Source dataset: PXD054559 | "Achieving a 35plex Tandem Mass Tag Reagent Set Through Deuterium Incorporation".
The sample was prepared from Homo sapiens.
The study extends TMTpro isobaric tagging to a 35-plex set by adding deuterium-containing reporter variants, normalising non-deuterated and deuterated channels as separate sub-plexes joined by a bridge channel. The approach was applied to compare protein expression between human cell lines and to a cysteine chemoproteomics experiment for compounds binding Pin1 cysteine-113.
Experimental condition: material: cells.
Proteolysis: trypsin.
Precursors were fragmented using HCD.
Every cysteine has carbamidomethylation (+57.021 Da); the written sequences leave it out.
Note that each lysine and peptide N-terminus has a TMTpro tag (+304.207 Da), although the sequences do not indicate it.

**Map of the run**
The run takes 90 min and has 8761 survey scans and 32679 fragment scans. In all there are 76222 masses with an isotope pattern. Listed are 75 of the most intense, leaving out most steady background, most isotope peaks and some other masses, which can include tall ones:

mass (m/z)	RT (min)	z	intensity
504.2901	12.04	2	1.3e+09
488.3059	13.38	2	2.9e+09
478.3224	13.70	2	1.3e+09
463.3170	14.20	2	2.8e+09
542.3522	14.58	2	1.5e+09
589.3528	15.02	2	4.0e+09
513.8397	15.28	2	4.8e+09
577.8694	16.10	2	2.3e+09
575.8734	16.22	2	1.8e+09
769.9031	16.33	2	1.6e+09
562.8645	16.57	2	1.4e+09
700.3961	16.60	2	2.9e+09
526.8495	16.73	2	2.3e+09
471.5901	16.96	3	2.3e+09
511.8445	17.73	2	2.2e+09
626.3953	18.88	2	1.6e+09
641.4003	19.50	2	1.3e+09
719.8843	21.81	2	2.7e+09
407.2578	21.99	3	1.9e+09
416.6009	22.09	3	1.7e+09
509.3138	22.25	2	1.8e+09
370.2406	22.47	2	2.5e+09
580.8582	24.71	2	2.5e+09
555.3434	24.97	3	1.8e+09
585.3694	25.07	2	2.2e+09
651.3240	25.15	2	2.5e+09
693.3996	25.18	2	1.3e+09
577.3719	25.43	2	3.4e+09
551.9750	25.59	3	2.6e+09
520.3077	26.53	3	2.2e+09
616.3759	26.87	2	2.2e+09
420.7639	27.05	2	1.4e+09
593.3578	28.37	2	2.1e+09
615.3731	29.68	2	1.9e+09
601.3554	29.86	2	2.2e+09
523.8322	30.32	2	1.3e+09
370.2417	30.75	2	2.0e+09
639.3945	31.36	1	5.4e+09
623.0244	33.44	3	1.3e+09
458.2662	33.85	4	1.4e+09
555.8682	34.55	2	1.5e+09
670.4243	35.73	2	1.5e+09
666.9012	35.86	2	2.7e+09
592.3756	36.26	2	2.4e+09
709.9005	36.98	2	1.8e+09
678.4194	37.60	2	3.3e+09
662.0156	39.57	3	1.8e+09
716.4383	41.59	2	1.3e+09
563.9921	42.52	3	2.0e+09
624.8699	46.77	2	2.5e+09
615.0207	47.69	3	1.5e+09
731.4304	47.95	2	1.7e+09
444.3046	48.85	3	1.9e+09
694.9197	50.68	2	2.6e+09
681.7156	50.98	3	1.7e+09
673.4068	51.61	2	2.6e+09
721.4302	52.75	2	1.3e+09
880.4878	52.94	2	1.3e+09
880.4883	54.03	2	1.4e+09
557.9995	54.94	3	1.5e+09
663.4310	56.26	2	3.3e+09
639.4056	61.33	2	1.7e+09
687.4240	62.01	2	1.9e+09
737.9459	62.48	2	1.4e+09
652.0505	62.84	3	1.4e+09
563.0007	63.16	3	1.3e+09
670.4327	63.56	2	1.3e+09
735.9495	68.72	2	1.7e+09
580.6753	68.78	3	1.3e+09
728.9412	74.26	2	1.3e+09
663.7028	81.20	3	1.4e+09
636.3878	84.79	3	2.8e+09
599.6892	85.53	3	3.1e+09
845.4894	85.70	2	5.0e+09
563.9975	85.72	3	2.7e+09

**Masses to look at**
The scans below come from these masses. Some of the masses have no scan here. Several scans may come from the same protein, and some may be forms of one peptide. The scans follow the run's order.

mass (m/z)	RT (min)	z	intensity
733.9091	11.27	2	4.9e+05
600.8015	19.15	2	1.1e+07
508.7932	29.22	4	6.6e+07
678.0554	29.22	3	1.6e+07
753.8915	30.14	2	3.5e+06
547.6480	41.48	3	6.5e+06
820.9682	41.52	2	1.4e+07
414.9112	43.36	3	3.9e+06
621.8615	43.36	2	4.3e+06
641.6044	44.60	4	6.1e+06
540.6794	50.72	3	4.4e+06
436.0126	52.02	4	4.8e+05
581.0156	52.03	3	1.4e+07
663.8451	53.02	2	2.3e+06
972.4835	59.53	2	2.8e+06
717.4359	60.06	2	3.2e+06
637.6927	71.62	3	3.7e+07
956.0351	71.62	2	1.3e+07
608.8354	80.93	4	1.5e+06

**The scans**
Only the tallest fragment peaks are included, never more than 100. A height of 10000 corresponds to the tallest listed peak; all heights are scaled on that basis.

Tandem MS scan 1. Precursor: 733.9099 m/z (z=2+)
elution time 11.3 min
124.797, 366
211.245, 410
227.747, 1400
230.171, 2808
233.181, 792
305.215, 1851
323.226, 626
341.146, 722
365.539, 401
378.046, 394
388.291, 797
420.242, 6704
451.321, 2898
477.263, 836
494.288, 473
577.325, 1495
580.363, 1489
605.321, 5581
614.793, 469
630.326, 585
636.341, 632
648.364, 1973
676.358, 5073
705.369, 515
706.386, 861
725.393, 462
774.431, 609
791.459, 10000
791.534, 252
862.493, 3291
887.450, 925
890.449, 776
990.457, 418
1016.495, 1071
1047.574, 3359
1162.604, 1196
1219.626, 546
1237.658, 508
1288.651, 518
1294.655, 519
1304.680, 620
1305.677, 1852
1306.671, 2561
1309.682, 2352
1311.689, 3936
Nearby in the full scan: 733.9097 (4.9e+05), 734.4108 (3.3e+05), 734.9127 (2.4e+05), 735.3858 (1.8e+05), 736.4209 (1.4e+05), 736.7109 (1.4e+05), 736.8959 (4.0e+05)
Ions assigned: 305.215 is whole tag; 341.146 is internal-PNE; 420.242 is b_1; 451.321 is y_1; 477.263 is b_2; 577.325 is a_3; 580.363 is y_2; 605.321 is b_3; 648.364 is a_4; 676.358 is b_4; 725.393 is parent-NH3²⁺; 774.431 is y_4-NH3; 791.459 is y_4; 862.493 is y_5; 887.450 is b_6; 1016.495 is b_7; 1047.574 is y_7
Candidate: N(+0.98)GQAPNEK
Match confidence: 0.99
Source protein: Cilia- and flagella-associated protein 298 (CFAP298, P57076)

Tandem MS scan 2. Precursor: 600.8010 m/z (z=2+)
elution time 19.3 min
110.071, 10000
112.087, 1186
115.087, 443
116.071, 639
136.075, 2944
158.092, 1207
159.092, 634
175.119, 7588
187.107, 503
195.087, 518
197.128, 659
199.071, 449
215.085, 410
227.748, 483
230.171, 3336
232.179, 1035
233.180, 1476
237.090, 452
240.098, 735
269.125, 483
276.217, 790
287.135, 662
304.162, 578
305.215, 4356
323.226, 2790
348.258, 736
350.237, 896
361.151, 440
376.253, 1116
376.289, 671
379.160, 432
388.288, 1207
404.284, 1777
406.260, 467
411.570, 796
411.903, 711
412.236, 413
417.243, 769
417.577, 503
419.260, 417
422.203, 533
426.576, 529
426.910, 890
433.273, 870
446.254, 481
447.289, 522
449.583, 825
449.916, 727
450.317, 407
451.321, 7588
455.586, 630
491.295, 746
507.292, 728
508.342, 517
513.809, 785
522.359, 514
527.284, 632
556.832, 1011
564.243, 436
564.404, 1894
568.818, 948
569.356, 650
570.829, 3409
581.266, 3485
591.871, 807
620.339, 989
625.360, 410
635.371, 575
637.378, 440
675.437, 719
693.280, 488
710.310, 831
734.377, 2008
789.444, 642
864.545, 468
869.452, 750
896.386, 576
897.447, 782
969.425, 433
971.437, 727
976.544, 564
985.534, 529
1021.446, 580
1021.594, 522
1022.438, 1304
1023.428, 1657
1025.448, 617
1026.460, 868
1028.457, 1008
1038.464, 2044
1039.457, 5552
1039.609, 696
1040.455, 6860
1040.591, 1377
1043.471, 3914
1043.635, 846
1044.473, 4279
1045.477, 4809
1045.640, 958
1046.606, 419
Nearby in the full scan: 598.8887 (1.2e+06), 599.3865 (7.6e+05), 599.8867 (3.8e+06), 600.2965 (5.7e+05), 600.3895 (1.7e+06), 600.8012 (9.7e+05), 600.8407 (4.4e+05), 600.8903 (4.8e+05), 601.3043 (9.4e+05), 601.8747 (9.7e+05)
Ions assigned: 112.087 is imm R-NH3; 136.075 is imm Y; 158.092 is y_1-NH3; 159.092 is imm W; 175.119 is y_1; 287.135 is y_2-NH3; 304.162 is y_2; 305.215 is whole tag; 491.295 is b_1; 564.243 is y_5-NH3; 581.266 is y_5; 620.339 is b_2; 693.280 is y_6-NH3; 710.310 is y_6; 734.377 is b_4; 869.452 is a_5; 897.447 is b_5
Candidate: WEGGYER
Match confidence: 0.95
Source protein: General transcription factor IIH subunit 2-like protein (GTF2H2C, Q6P1K8) (or a close relative)

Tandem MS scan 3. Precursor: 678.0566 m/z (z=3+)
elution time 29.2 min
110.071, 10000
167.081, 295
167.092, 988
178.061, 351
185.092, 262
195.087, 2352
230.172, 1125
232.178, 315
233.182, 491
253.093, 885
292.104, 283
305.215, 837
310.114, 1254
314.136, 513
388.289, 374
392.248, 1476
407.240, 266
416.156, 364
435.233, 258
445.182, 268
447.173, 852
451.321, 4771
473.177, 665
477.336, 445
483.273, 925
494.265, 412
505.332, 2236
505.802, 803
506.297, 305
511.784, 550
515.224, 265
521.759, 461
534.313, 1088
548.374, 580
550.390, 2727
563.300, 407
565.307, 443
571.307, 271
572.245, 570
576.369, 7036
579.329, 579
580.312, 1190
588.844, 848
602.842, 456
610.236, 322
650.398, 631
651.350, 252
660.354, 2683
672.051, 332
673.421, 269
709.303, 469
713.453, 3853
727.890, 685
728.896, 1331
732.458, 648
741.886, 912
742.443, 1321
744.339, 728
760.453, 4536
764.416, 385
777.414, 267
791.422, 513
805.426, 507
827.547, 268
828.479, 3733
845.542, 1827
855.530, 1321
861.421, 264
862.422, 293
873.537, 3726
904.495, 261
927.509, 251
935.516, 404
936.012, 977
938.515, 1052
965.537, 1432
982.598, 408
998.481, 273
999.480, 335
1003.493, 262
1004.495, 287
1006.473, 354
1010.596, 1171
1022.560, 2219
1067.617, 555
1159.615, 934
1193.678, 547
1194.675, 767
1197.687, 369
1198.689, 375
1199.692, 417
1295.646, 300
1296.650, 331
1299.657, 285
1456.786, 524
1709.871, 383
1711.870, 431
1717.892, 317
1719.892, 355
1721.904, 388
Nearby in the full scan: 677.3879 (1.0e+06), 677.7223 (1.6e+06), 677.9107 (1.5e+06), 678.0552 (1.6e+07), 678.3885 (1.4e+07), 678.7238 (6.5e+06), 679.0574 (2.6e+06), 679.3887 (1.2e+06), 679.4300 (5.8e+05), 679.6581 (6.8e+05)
Ions assigned: 110.071 is imm H; 167.081 is internal-PS-H2O; 167.092 is internal-HG-CO; 185.092 is internal-PS; 195.087 is internal-HG; 253.093 is internal-HD; 305.215 is whole tag; 310.114 is internal-GHD; 392.248 is b_1; 416.156 is internal-HDY; 435.233 is internal-PSIH; 447.173 is internal-HGHD; 451.321 is y_1; 473.177 is internal-GHDY; 477.336 is a_2; 483.273 is y_5²⁺; 505.332 is b_2; 505.802 is b_7²⁺; 511.784 is y_6²⁺; 515.224 is internal-HDYV; 534.313 is b_8²⁺; 548.374 is a_3; 550.390 is y_2; 571.307 is y_7-H2O²⁺; 576.369 is b_3; 580.312 is y_7²⁺; 602.842 is b_9²⁺; 651.350 is b_10-H2O²⁺; 660.354 is b_10²⁺; 672.051 is parent-H2O³⁺; 673.421 is b_4; 713.453 is y_3; 728.896 is y_10²⁺; 732.458 is a_5; 741.886 is b_11²⁺; 742.443 is b_5-H2O; 760.453 is b_5; 764.416 is y_11²⁺; 791.422 is b_12²⁺; 828.479 is y_4; 845.542 is a_6; 855.530 is b_6-H2O; 873.537 is b_6; 965.537 is y_5; 982.598 is a_7; 1010.596 is b_7; 1022.560 is y_6; 1067.617 is b_8; 1159.615 is y_7; 1456.786 is y_10
Candidate: SLAPSIHGHDYVK
Match confidence: 0.99
Source protein: DNA replication licensing factor MCM3 (MCM3, P25205)

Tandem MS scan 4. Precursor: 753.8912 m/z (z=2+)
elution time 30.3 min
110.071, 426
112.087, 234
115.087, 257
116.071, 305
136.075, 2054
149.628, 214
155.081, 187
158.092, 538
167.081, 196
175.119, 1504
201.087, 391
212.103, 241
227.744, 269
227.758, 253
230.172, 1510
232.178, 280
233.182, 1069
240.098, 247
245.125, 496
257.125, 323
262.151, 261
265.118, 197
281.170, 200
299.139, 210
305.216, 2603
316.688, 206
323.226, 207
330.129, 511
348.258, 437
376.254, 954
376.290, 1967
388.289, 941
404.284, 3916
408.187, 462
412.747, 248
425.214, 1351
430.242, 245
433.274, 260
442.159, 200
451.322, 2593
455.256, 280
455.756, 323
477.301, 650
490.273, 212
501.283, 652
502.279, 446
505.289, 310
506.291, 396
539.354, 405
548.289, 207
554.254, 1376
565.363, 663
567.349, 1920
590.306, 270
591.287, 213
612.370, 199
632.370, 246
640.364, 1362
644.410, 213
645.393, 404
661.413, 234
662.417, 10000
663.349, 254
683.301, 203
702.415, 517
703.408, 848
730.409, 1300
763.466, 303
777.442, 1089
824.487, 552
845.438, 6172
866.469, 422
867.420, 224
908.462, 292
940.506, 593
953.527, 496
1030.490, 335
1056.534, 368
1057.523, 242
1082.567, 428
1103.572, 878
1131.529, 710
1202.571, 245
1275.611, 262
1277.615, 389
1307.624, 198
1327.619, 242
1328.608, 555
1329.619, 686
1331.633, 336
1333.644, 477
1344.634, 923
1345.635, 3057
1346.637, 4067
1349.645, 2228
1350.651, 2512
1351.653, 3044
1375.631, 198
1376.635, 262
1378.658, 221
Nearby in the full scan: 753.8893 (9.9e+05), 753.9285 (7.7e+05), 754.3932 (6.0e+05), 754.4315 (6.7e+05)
Ions assigned: 112.087 is imm R-NH3; 136.075 is imm Y; 158.092 is y_1-NH3; 175.119 is y_1; 245.125 is y_2-NH3; 262.151 is y_2; 305.216 is whole tag; 348.258 is a_1; 376.254 is b_1; 408.187 is y_3-NH3; 425.214 is y_3; 477.301 is b_2; 554.254 is y_4; 612.370 is a_3; 640.364 is b_3; 683.301 is y_5; 824.487 is b_5; 867.420 is y_7; 953.527 is b_6; 1030.490 is y_8; 1082.567 is b_7; 1131.529 is y_9
Candidate: ATYIAEEYSR
Match confidence: 0.99
Source protein: DNA replication licensing factor MCM3 (MCM3, P25205)

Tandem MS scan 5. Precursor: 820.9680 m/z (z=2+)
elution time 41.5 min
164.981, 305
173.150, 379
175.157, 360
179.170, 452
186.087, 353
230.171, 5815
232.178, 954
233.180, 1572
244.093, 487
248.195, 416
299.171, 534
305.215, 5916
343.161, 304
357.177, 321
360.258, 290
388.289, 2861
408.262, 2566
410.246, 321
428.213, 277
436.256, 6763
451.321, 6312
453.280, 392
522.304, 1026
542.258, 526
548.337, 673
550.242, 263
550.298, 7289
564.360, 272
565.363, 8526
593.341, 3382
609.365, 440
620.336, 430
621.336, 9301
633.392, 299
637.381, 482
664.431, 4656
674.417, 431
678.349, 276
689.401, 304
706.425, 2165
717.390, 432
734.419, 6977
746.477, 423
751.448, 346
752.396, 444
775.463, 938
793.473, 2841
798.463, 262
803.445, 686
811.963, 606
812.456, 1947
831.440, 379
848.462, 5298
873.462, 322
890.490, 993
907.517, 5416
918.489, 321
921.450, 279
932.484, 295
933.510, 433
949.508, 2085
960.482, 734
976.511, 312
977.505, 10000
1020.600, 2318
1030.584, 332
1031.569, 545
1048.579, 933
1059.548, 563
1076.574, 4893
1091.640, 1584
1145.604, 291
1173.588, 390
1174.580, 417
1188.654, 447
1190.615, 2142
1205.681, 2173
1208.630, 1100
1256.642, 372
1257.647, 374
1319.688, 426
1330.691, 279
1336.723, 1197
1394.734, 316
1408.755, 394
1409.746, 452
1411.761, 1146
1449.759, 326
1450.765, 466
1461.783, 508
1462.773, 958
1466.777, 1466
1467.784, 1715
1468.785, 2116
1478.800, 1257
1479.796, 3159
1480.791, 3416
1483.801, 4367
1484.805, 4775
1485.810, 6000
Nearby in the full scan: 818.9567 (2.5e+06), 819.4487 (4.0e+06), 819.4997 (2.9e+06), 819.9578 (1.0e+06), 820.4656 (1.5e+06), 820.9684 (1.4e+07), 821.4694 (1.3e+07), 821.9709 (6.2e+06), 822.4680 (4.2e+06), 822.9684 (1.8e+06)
Ions assigned: 186.087 is internal-NA; 244.093 is internal-NE; 299.171 is internal-NAL; 305.215 is whole tag; 343.161 is internal-NEV; 357.177 is internal-LNE; 408.262 is a_1; 428.213 is internal-ALNE; 436.256 is b_1; 451.321 is y_1; 522.304 is a_2; 548.337 is y_2-NH3; 550.298 is b_2; 565.363 is y_2; 593.341 is a_3; 621.336 is b_3; 664.431 is y_3; 706.425 is a_4; 717.390 is b_4-NH3; 734.419 is b_4; 775.463 is y_4-H2O; 793.473 is y_4; 811.963 is parent-H2O²⁺; 812.456 is parent-NH3²⁺; 831.440 is b_5-NH3; 848.462 is b_5; 890.490 is y_5-NH3; 907.517 is y_5; 949.508 is a_6; 960.482 is b_6-NH3; 977.505 is b_6; 1020.600 is y_6; 1048.579 is a_7; 1059.548 is b_7-NH3; 1076.574 is b_7; 1091.640 is y_7; 1173.588 is b_8-NH3; 1188.654 is y_8-NH3; 1190.615 is b_8; 1205.681 is y_8
Candidate: MNALNEVNK
Match confidence: 0.99
Source protein: Ubiquitin carboxyl-terminal hydrolase 9X (USP9X, Q93008)

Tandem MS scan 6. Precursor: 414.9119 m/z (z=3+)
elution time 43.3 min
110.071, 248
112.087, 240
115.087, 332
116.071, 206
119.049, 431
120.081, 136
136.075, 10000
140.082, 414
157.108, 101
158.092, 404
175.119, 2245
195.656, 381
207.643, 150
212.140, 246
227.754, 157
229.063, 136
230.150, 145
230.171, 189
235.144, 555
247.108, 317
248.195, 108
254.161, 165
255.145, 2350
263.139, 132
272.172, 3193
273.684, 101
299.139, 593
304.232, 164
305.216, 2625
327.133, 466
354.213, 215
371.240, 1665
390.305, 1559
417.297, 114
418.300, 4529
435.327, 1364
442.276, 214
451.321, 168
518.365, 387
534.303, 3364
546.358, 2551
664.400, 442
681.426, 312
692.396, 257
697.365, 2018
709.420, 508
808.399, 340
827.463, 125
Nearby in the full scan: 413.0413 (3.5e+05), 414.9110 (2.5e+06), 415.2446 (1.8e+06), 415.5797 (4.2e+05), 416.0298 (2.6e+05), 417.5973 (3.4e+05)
Ions assigned: 112.087 is imm R-NH3; 136.075 is imm Y; 157.108 is y_1-H2O; 158.092 is y_1-NH3; 175.119 is y_1; 235.144 is internal-YV-CO; 254.161 is y_2-H2O; 255.145 is y_2-NH3; 263.139 is internal-YV; 272.172 is y_2; 299.139 is internal-YY-CO; 305.216 is whole tag; 327.133 is internal-YY; 354.213 is y_3-NH3; 371.240 is y_3; 390.305 is a_1; 418.300 is b_1; 518.365 is a_2; 534.303 is y_4; 546.358 is b_2; 681.426 is a_3; 692.396 is b_3-NH3; 697.365 is y_5; 709.420 is b_3; 808.399 is y_6-NH3
Candidate: LQYYVPR
Match confidence: 0.99
Source protein: Ubiquitin carboxyl-terminal hydrolase 9X (USP9X, Q93008) (or a close relative)

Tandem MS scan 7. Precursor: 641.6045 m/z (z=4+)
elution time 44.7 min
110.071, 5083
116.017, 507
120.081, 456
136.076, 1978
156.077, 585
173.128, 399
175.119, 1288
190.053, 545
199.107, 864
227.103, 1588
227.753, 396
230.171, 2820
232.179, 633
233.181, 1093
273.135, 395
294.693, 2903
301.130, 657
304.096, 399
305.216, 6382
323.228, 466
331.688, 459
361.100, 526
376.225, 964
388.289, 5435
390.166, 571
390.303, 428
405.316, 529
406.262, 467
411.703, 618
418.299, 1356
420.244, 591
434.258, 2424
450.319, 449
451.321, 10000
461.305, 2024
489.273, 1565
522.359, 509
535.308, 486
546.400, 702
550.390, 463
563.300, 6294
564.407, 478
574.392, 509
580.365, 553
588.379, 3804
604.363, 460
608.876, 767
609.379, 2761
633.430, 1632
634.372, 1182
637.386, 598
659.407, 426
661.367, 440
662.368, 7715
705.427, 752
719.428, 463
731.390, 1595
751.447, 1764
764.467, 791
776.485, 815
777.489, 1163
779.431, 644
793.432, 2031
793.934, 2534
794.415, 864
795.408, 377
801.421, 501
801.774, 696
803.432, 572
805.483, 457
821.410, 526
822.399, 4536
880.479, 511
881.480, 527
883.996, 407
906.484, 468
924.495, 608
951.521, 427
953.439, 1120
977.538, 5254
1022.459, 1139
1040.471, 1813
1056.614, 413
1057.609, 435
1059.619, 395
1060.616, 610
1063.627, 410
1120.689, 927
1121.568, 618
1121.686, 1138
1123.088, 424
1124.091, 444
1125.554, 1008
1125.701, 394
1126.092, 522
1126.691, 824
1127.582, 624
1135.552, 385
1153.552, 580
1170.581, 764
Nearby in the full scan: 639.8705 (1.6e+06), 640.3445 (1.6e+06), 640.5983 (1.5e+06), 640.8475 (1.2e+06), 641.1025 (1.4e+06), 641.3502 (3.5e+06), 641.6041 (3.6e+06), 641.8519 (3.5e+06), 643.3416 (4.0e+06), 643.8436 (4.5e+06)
Ions assigned: 110.071 is imm H; 136.076 is imm Y; 199.107 is internal-PE-CO; 227.103 is internal-PE; 273.135 is internal-YH-CO; 294.693 is y_2²⁺; 301.130 is internal-YH; 305.216 is whole tag; 376.225 is y_3²⁺; 390.166 is internal-PEY; 406.262 is a_1; 434.258 is b_1; 451.321 is y_1; 489.273 is y_5²⁺; 535.308 is a_2; 563.300 is b_2; 588.379 is y_2; 633.430 is internal-SLK; 634.372 is a_3; 659.407 is internal-KPE; 662.368 is b_3; 705.427 is y_6²⁺; 751.447 is y_3; 764.467 is internal-MSLK; 793.432 is b_8²⁺; 793.934 is b_8²⁺ 13C; 805.483 is y_8²⁺; 822.399 is b_4; 880.479 is y_4; 881.480 is y_4 13C; 906.484 is b_10²⁺; 953.439 is b_5; 977.538 is y_5; 1022.459 is b_6-H2O; 1040.471 is b_6; 1125.554 is a_7; 1135.552 is b_7-H2O; 1153.552 is b_7
Candidate: EEVCMSLKPEYHK at M+1
Match confidence: 0.99
Source protein: PHD finger protein 3 (PHF3, Q92576)

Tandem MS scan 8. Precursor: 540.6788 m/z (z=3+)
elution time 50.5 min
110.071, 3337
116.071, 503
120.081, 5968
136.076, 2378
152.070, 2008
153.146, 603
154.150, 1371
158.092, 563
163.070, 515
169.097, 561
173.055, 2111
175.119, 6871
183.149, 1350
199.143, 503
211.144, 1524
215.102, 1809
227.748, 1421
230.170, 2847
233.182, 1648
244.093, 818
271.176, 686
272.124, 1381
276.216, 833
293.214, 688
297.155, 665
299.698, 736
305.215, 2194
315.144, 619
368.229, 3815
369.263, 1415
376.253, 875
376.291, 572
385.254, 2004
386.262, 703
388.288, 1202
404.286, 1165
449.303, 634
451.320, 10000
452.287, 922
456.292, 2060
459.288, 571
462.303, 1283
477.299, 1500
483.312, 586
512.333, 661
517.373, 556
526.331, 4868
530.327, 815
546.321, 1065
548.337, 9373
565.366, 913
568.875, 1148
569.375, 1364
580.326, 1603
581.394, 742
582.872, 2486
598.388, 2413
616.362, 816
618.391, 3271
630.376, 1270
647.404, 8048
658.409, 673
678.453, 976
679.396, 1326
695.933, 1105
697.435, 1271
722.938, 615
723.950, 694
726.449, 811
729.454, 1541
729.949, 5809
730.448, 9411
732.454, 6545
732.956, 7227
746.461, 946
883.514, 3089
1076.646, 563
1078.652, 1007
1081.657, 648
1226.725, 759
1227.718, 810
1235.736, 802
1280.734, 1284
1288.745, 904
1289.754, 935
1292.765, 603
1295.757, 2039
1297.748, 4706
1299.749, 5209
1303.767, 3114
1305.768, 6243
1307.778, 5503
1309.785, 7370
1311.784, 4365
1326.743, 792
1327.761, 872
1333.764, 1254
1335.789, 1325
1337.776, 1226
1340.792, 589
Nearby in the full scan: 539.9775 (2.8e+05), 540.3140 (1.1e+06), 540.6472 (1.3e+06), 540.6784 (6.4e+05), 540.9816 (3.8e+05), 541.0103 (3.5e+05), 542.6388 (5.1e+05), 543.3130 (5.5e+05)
Ions assigned: 158.092 is y_1-NH3; 175.119 is y_1; 271.176 is y_2-NH3; 305.215 is whole tag; 368.229 is y_3-NH3; 369.263 is b_1²⁺; 385.254 is y_3; 456.292 is y_4; 462.303 is b_2²⁺; 526.331 is b_3²⁺; 569.375 is y_5; 582.872 is b_4²⁺; 618.391 is b_5²⁺; 658.409 is b_6-NH3²⁺; 697.435 is y_6; 883.514 is y_7
Candidate: KWQLAPLR
Match confidence: 0.99
Source protein: PHD finger protein 3 (PHF3, Q92576)

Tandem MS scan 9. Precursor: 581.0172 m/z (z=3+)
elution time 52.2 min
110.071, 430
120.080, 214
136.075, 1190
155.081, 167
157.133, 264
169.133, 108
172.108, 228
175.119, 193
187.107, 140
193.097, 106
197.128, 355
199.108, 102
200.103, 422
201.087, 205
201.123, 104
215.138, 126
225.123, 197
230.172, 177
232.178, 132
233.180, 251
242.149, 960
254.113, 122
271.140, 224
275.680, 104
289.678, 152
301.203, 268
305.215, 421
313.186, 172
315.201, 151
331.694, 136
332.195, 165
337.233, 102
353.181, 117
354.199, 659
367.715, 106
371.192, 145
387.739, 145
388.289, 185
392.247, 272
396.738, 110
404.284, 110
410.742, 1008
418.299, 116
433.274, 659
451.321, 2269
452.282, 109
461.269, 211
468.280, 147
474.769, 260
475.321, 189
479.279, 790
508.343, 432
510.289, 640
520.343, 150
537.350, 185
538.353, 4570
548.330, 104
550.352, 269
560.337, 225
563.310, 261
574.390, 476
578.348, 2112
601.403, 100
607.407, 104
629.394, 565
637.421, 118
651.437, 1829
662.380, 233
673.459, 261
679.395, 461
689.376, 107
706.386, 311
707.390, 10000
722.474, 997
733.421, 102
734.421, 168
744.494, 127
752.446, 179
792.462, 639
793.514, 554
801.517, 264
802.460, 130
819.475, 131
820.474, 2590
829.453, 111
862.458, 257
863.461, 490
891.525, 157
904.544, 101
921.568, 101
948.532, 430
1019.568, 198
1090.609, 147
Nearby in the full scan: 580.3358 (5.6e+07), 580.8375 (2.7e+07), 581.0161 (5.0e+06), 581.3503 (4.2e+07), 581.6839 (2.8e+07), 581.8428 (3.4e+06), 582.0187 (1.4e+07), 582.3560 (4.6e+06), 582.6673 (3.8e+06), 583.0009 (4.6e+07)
Ions assigned: 172.108 is internal-QA-CO; 187.107 is internal-SV; 200.103 is internal-QA; 201.123 is internal-LS; 242.149 is internal-IQ; 271.140 is internal-QAA; 305.215 is whole tag; 313.186 is internal-IQA; 353.181 is internal-EIQ-H2O; 371.192 is internal-EIQ; 392.247 is b_1; 451.321 is y_1; 452.282 is y_6-H2O²⁺; 461.269 is b_2-H2O; 479.279 is b_2; 520.343 is y_2-H2O; 538.353 is y_2; 550.352 is a_3; 560.337 is b_3-H2O; 578.348 is b_3; 651.437 is y_3; 679.395 is a_4; 689.376 is b_4-H2O; 707.390 is b_4; 722.474 is y_4; 793.514 is y_5; 802.460 is b_5-H2O; 820.474 is b_5; 904.544 is y_6-NH3; 921.568 is y_6; 948.532 is b_6; 1019.568 is b_7; 1090.609 is b_8
Candidate: SSVEIQAALSK
Match confidence: 0.99
Source protein: DNA replication licensing factor MCM3 (MCM3, P25205)

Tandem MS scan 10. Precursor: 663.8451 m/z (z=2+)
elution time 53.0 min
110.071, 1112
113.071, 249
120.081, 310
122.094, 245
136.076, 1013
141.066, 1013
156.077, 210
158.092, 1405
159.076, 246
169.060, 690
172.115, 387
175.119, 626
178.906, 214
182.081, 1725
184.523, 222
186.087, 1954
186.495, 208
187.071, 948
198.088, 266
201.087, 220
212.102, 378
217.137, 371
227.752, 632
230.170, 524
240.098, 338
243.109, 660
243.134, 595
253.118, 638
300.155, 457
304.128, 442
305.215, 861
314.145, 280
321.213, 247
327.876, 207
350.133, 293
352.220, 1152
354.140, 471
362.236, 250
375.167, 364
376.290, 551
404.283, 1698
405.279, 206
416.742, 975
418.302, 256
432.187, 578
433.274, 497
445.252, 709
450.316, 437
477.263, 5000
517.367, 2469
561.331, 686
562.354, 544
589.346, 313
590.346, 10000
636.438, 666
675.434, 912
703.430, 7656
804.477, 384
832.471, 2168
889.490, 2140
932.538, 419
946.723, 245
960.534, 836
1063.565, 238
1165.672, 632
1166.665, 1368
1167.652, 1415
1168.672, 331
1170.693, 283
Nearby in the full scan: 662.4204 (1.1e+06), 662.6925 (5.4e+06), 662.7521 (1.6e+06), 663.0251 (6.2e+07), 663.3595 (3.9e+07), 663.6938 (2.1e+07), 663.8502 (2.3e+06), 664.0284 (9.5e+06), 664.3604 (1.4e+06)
Ions assigned: 136.076 is imm Y; 158.092 is internal-AN-CO; 159.076 is internal-EG-CO; 169.060 is internal-EG-H2O; 182.081 is y_1; 186.087 is internal-AN; 187.071 is internal-EG; 243.109 is internal-GAN; 243.134 is internal-LE; 253.118 is y_2; 300.155 is internal-LEG; 305.215 is whole tag; 314.145 is internal-GANA; 350.133 is y_3-NH3; 362.236 is b_1; 477.263 is b_2; 562.354 is a_3; 590.346 is b_3; 675.434 is a_4; 703.430 is b_4; 804.477 is a_5; 832.471 is b_5; 889.490 is b_6; 932.538 is a_7; 960.534 is b_7
Candidate: GDLLEGANAY
Match confidence: 0.99
Source protein: Ubiquitin carboxyl-terminal hydrolase 9X (USP9X, Q93008) (or a close relative)

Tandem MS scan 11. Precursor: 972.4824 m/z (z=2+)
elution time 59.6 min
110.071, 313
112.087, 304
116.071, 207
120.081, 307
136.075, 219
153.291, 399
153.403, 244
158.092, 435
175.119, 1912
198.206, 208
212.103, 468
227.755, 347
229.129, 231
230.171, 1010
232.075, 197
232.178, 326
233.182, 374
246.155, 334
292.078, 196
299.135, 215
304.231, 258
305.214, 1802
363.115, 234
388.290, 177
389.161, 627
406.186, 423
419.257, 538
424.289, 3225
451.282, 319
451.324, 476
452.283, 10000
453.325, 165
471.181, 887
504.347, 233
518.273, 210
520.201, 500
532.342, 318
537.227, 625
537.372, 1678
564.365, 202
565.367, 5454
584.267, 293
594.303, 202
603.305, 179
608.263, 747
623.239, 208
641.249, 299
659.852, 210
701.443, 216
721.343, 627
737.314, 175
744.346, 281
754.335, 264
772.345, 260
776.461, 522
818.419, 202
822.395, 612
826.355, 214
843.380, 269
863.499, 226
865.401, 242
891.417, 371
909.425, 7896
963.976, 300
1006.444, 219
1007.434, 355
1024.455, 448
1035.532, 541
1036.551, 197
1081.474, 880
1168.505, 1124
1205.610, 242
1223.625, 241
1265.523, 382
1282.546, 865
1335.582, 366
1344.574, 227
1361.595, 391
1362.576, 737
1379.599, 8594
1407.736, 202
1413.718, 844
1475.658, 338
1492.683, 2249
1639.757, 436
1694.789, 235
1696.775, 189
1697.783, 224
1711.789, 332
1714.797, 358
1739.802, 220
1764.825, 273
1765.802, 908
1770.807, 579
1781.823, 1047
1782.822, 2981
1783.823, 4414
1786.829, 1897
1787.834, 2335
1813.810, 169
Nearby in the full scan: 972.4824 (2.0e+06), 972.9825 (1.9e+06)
Ions assigned: 112.087 is imm R-NH3; 120.081 is imm F; 158.092 is y_1-NH3; 175.119 is y_1; 212.103 is internal-PN; 229.129 is y_2-NH3; 232.075 is internal-CA; 246.155 is y_2; 292.078 is internal-MC; 299.135 is internal-PNS; 305.214 is whole tag; 363.115 is internal-AMC; 389.161 is y_3-NH3; 406.186 is y_3; 424.289 is a_1; 452.283 is b_1; 471.181 is internal-PNSGD; 520.201 is y_4-NH3; 537.227 is y_4; 537.372 is a_2; 565.367 is b_2; 608.263 is y_5; 721.343 is y_6; 776.461 is b_4; 822.395 is y_7; 863.499 is b_5; 891.417 is y_8-H2O; 909.425 is y_8; 963.976 is parent-NH3²⁺; 1006.444 is y_9-H2O; 1007.434 is y_9-NH3; 1024.455 is y_9; 1035.532 is b_7; 1081.474 is y_10; 1168.505 is y_11; 1205.610 is b_9-H2O; 1223.625 is b_9; 1265.523 is y_12-NH3; 1282.546 is y_12; 1361.595 is y_13-H2O; 1362.576 is y_13-NH3; 1379.599 is y_13; 1407.736 is b_11; 1475.658 is y_14-NH3; 1492.683 is y_14
Candidate: FLPNSGDSTLAMCAR
Match confidence: 0.99
Source protein: DDB1- and CUL4-associated factor 8 (DCAF8, Q5TAQ9)

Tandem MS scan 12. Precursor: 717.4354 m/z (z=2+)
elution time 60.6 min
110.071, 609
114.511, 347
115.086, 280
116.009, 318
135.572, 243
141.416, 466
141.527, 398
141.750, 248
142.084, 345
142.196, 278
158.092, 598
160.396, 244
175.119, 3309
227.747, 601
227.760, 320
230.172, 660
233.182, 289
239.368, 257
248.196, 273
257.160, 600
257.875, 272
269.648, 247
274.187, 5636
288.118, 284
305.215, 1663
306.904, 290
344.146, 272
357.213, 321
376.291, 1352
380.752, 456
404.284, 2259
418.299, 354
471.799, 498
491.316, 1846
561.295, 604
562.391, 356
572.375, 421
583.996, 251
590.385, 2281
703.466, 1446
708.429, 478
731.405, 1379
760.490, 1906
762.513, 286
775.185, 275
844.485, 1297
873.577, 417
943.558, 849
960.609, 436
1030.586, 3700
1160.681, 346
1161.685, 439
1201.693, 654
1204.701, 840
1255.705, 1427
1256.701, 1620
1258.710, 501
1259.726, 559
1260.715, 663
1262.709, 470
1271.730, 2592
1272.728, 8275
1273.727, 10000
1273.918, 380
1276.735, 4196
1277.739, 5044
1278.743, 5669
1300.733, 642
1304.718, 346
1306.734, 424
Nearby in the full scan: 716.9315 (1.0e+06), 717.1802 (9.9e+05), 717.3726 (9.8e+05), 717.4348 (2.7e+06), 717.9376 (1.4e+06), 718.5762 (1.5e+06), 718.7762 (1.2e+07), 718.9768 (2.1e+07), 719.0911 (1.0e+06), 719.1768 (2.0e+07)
Ions assigned: 158.092 is y_1-NH3; 175.119 is y_1; 257.160 is y_2-NH3; 274.187 is y_2; 288.118 is internal-SAE; 305.215 is whole tag; 357.213 is internal-SVIG; 376.291 is a_1; 404.284 is b_1; 491.316 is b_2; 561.295 is y_5; 562.391 is a_3; 572.375 is b_3-H2O; 590.385 is b_3; 703.466 is b_4; 708.429 is parent-H2O²⁺; 731.405 is y_7; 760.490 is b_5; 844.485 is y_8; 873.577 is b_6; 943.558 is y_9; 960.609 is b_7; 1030.586 is y_10; 1160.681 is b_9; 1161.685 is b_9 13C
Candidate: VSVIGLSAEVR
Match confidence: 0.99
Source protein: General transcription factor IIH subunit 2-like protein (GTF2H2C, Q6P1K8) (or a close relative)

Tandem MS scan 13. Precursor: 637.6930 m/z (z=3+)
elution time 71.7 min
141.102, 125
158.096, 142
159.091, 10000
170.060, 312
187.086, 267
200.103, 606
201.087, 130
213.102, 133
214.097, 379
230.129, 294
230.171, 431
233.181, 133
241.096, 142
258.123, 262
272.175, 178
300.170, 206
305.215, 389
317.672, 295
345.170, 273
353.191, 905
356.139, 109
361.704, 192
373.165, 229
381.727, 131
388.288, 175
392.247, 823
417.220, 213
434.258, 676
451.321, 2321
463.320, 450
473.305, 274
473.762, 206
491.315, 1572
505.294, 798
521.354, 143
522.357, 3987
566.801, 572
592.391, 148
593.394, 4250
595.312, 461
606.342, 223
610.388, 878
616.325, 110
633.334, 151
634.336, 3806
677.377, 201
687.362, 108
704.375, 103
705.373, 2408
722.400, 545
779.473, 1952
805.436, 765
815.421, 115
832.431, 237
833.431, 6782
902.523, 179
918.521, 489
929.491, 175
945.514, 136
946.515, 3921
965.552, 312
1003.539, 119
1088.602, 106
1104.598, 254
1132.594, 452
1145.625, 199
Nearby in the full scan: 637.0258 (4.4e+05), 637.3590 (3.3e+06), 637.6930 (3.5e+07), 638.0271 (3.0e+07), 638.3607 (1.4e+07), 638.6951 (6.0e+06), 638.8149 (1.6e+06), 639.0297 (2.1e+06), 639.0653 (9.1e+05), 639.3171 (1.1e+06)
Ions assigned: 159.091 is imm W; 200.103 is internal-AQ; 201.087 is internal-AE; 230.129 is internal-WA-CO; 258.123 is internal-WA; 272.175 is internal-LW-CO; 300.170 is internal-LW; 305.215 is whole tag; 345.170 is internal-WW-CO; 373.165 is internal-WW; 381.727 is y_4-NH3²⁺; 434.258 is b_1; 451.321 is y_1; 505.294 is b_2; 522.357 is y_2; 593.394 is y_3; 606.342 is a_3; 616.325 is b_3-H2O; 634.336 is b_3; 677.377 is a_4; 687.362 is b_4-H2O; 705.373 is b_4; 779.473 is y_4; 805.436 is a_5; 815.421 is b_5-H2O; 833.431 is b_5; 918.521 is a_6; 929.491 is b_6-NH3; 946.515 is b_6; 965.552 is y_5; 1104.598 is a_7; 1132.594 is b_7
Candidate: EAEAQLWWAAK
Match confidence: 0.99
Source protein: Cilia- and flagella-associated protein 298 (CFAP298, P57076)

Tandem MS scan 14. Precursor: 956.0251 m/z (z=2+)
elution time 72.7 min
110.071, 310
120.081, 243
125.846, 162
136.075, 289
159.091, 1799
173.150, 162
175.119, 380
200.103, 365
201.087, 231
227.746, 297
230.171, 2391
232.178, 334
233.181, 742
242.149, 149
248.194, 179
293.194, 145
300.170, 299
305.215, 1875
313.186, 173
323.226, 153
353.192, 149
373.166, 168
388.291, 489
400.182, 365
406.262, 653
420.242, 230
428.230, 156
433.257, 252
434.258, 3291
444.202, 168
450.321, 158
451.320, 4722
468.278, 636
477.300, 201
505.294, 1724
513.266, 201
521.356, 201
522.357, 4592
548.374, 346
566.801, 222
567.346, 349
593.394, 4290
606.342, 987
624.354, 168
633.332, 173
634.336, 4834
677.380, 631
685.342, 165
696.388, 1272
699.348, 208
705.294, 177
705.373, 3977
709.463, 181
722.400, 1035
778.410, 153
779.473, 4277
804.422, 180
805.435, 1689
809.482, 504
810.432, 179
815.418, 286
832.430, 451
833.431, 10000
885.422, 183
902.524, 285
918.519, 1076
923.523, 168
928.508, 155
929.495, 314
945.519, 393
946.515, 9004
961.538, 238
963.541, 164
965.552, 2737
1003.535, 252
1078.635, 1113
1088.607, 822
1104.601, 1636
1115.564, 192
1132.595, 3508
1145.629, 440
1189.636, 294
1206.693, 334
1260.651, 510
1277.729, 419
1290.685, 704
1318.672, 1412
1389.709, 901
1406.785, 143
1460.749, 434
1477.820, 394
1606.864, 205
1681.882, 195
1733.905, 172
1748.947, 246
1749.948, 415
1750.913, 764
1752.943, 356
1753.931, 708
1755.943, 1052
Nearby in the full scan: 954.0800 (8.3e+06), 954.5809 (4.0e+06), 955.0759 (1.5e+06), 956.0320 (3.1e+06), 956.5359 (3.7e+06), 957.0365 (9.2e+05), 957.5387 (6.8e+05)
The same neutral mass as scan 13, in a different charge state. Recurring here: scan 13's b_5, b_6, b_7, y_1, y_2, y_3, y_4 and y_5.
Ions assigned: 159.091 is imm W; 200.103 is internal-AQ; 201.087 is internal-AE; 242.149 is internal-QL; 300.170 is internal-LW; 305.215 is whole tag; 313.186 is internal-AQL; 373.166 is internal-WW; 400.182 is internal-AEAQ; 406.262 is a_1; 428.230 is internal-QLW; 434.258 is b_1; 444.202 is internal-WWA; 451.320 is y_1; 477.300 is a_2; 505.294 is b_2; 522.357 is y_2; 593.394 is y_3; 606.342 is a_3; 634.336 is b_3; 677.380 is a_4; 705.373 is b_4; 779.473 is y_4; 805.435 is a_5; 815.418 is b_5-H2O; 833.431 is b_5; 918.519 is a_6; 928.508 is b_6-H2O; 929.495 is b_6-NH3; 946.515 is b_6; 965.552 is y_5; 1078.635 is y_6; 1104.601 is a_7; 1115.564 is b_7-NH3; 1132.595 is b_7; 1206.693 is y_7; 1277.729 is y_8; 1290.685 is a_8; 1318.672 is b_8; 1389.709 is b_9; 1406.785 is y_9; 1460.749 is b_10; 1477.820 is y_10
Candidate: EAEAQLWWAAK
Match confidence: 0.90
Source protein: Cilia- and flagella-associated protein 298 (CFAP298, P57076)

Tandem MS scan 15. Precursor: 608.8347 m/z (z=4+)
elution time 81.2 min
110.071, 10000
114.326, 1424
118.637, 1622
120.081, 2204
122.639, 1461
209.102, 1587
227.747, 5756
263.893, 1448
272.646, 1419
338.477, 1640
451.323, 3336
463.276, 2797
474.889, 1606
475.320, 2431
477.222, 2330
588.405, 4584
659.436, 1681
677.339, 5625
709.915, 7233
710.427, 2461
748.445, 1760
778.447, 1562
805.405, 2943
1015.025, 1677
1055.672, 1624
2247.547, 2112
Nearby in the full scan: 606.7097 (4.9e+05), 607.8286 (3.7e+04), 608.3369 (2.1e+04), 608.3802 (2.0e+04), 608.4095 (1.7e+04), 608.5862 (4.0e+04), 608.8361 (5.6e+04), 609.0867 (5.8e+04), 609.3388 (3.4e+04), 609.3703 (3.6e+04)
Ions assigned: 110.071 is imm H; 120.081 is imm F; 209.102 is internal-AH; 475.320 is b_2; 477.222 is y_4; 588.405 is b_3; 677.339 is y_6; 709.915 is b_10²⁺; 778.447 is b_11²⁺; 805.405 is y_7
Candidate: VALLDVFREAHAQSIGMNR at M+1
Match confidence: 0.90
Source protein: DNA replication licensing factor MCM3 (MCM3, P25205)

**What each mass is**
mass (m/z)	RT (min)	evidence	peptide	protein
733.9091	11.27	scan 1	N(+0.98)GQAPNEK	CFAP298
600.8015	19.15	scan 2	WEGGYER	GTF2H2C (or a close relative)
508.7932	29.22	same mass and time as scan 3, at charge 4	SLAPSIHGHDYVK	MCM3
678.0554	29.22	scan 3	SLAPSIHGHDYVK	MCM3
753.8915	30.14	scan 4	ATYIAEEYSR	MCM3
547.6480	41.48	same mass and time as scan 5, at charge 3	MNALNEVNK	USP9X
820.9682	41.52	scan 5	MNALNEVNK	USP9X
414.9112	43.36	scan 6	LQYYVPR	USP9X (or a close relative)
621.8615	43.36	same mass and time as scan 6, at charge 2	LQYYVPR	USP9X (or a close relative)
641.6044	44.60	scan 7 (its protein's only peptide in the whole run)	EEVCMSLKPEYHK at M+1	PHF3 (rests on one peptide)
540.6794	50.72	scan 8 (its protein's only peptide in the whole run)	KWQLAPLR	PHF3 (rests on one peptide)
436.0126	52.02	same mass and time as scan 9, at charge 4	SSVEIQAALSK	MCM3
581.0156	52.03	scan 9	SSVEIQAALSK	MCM3
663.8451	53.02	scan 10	GDLLEGANAY	USP9X (or a close relative)
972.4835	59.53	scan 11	FLPNSGDSTLAMCAR	DCAF8
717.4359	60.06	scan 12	VSVIGLSAEVR	GTF2H2C (or a close relative)
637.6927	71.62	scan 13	EAEAQLWWAAK	CFAP298
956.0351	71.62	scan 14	EAEAQLWWAAK	CFAP298
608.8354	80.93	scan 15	VALLDVFREAHAQSIGMNR at M+1	MCM3

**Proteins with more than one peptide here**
- Scans 1, 13 and 14: 2 peptides of Cilia- and flagella-associated protein 298 (CFAP298, P57076). These scans cover residues 100-107 and 186-196 of its 290 residues.
- Scans 2 and 12: 2 peptides of General transcription factor IIH subunit 2-like protein (GTF2H2C, Q6P1K8). These scans cover residues 11-17 and 196-206 of its 395 residues. Each could also come from a close relative.
- Scans 3, 4, 9 and 15: 4 peptides of DNA replication licensing factor MCM3 (MCM3, P25205). These scans cover residues 302-314, 587-596, 749-767 and 781-791 of its 808 residues.
- Scans 5, 6 and 10: 3 peptides of Ubiquitin carboxyl-terminal hydrolase 9X (USP9X, Q93008). These scans cover residues 352-360, 1659-1665 and 1760-1769 of its 2554 residues. 2 of the peptides could also come from a close relative.
- Scans 7 and 8: 2 peptides of PHD finger protein 3 (PHF3, Q92576). These scans cover residues 183-195 and 850-857 of its 2039 residues.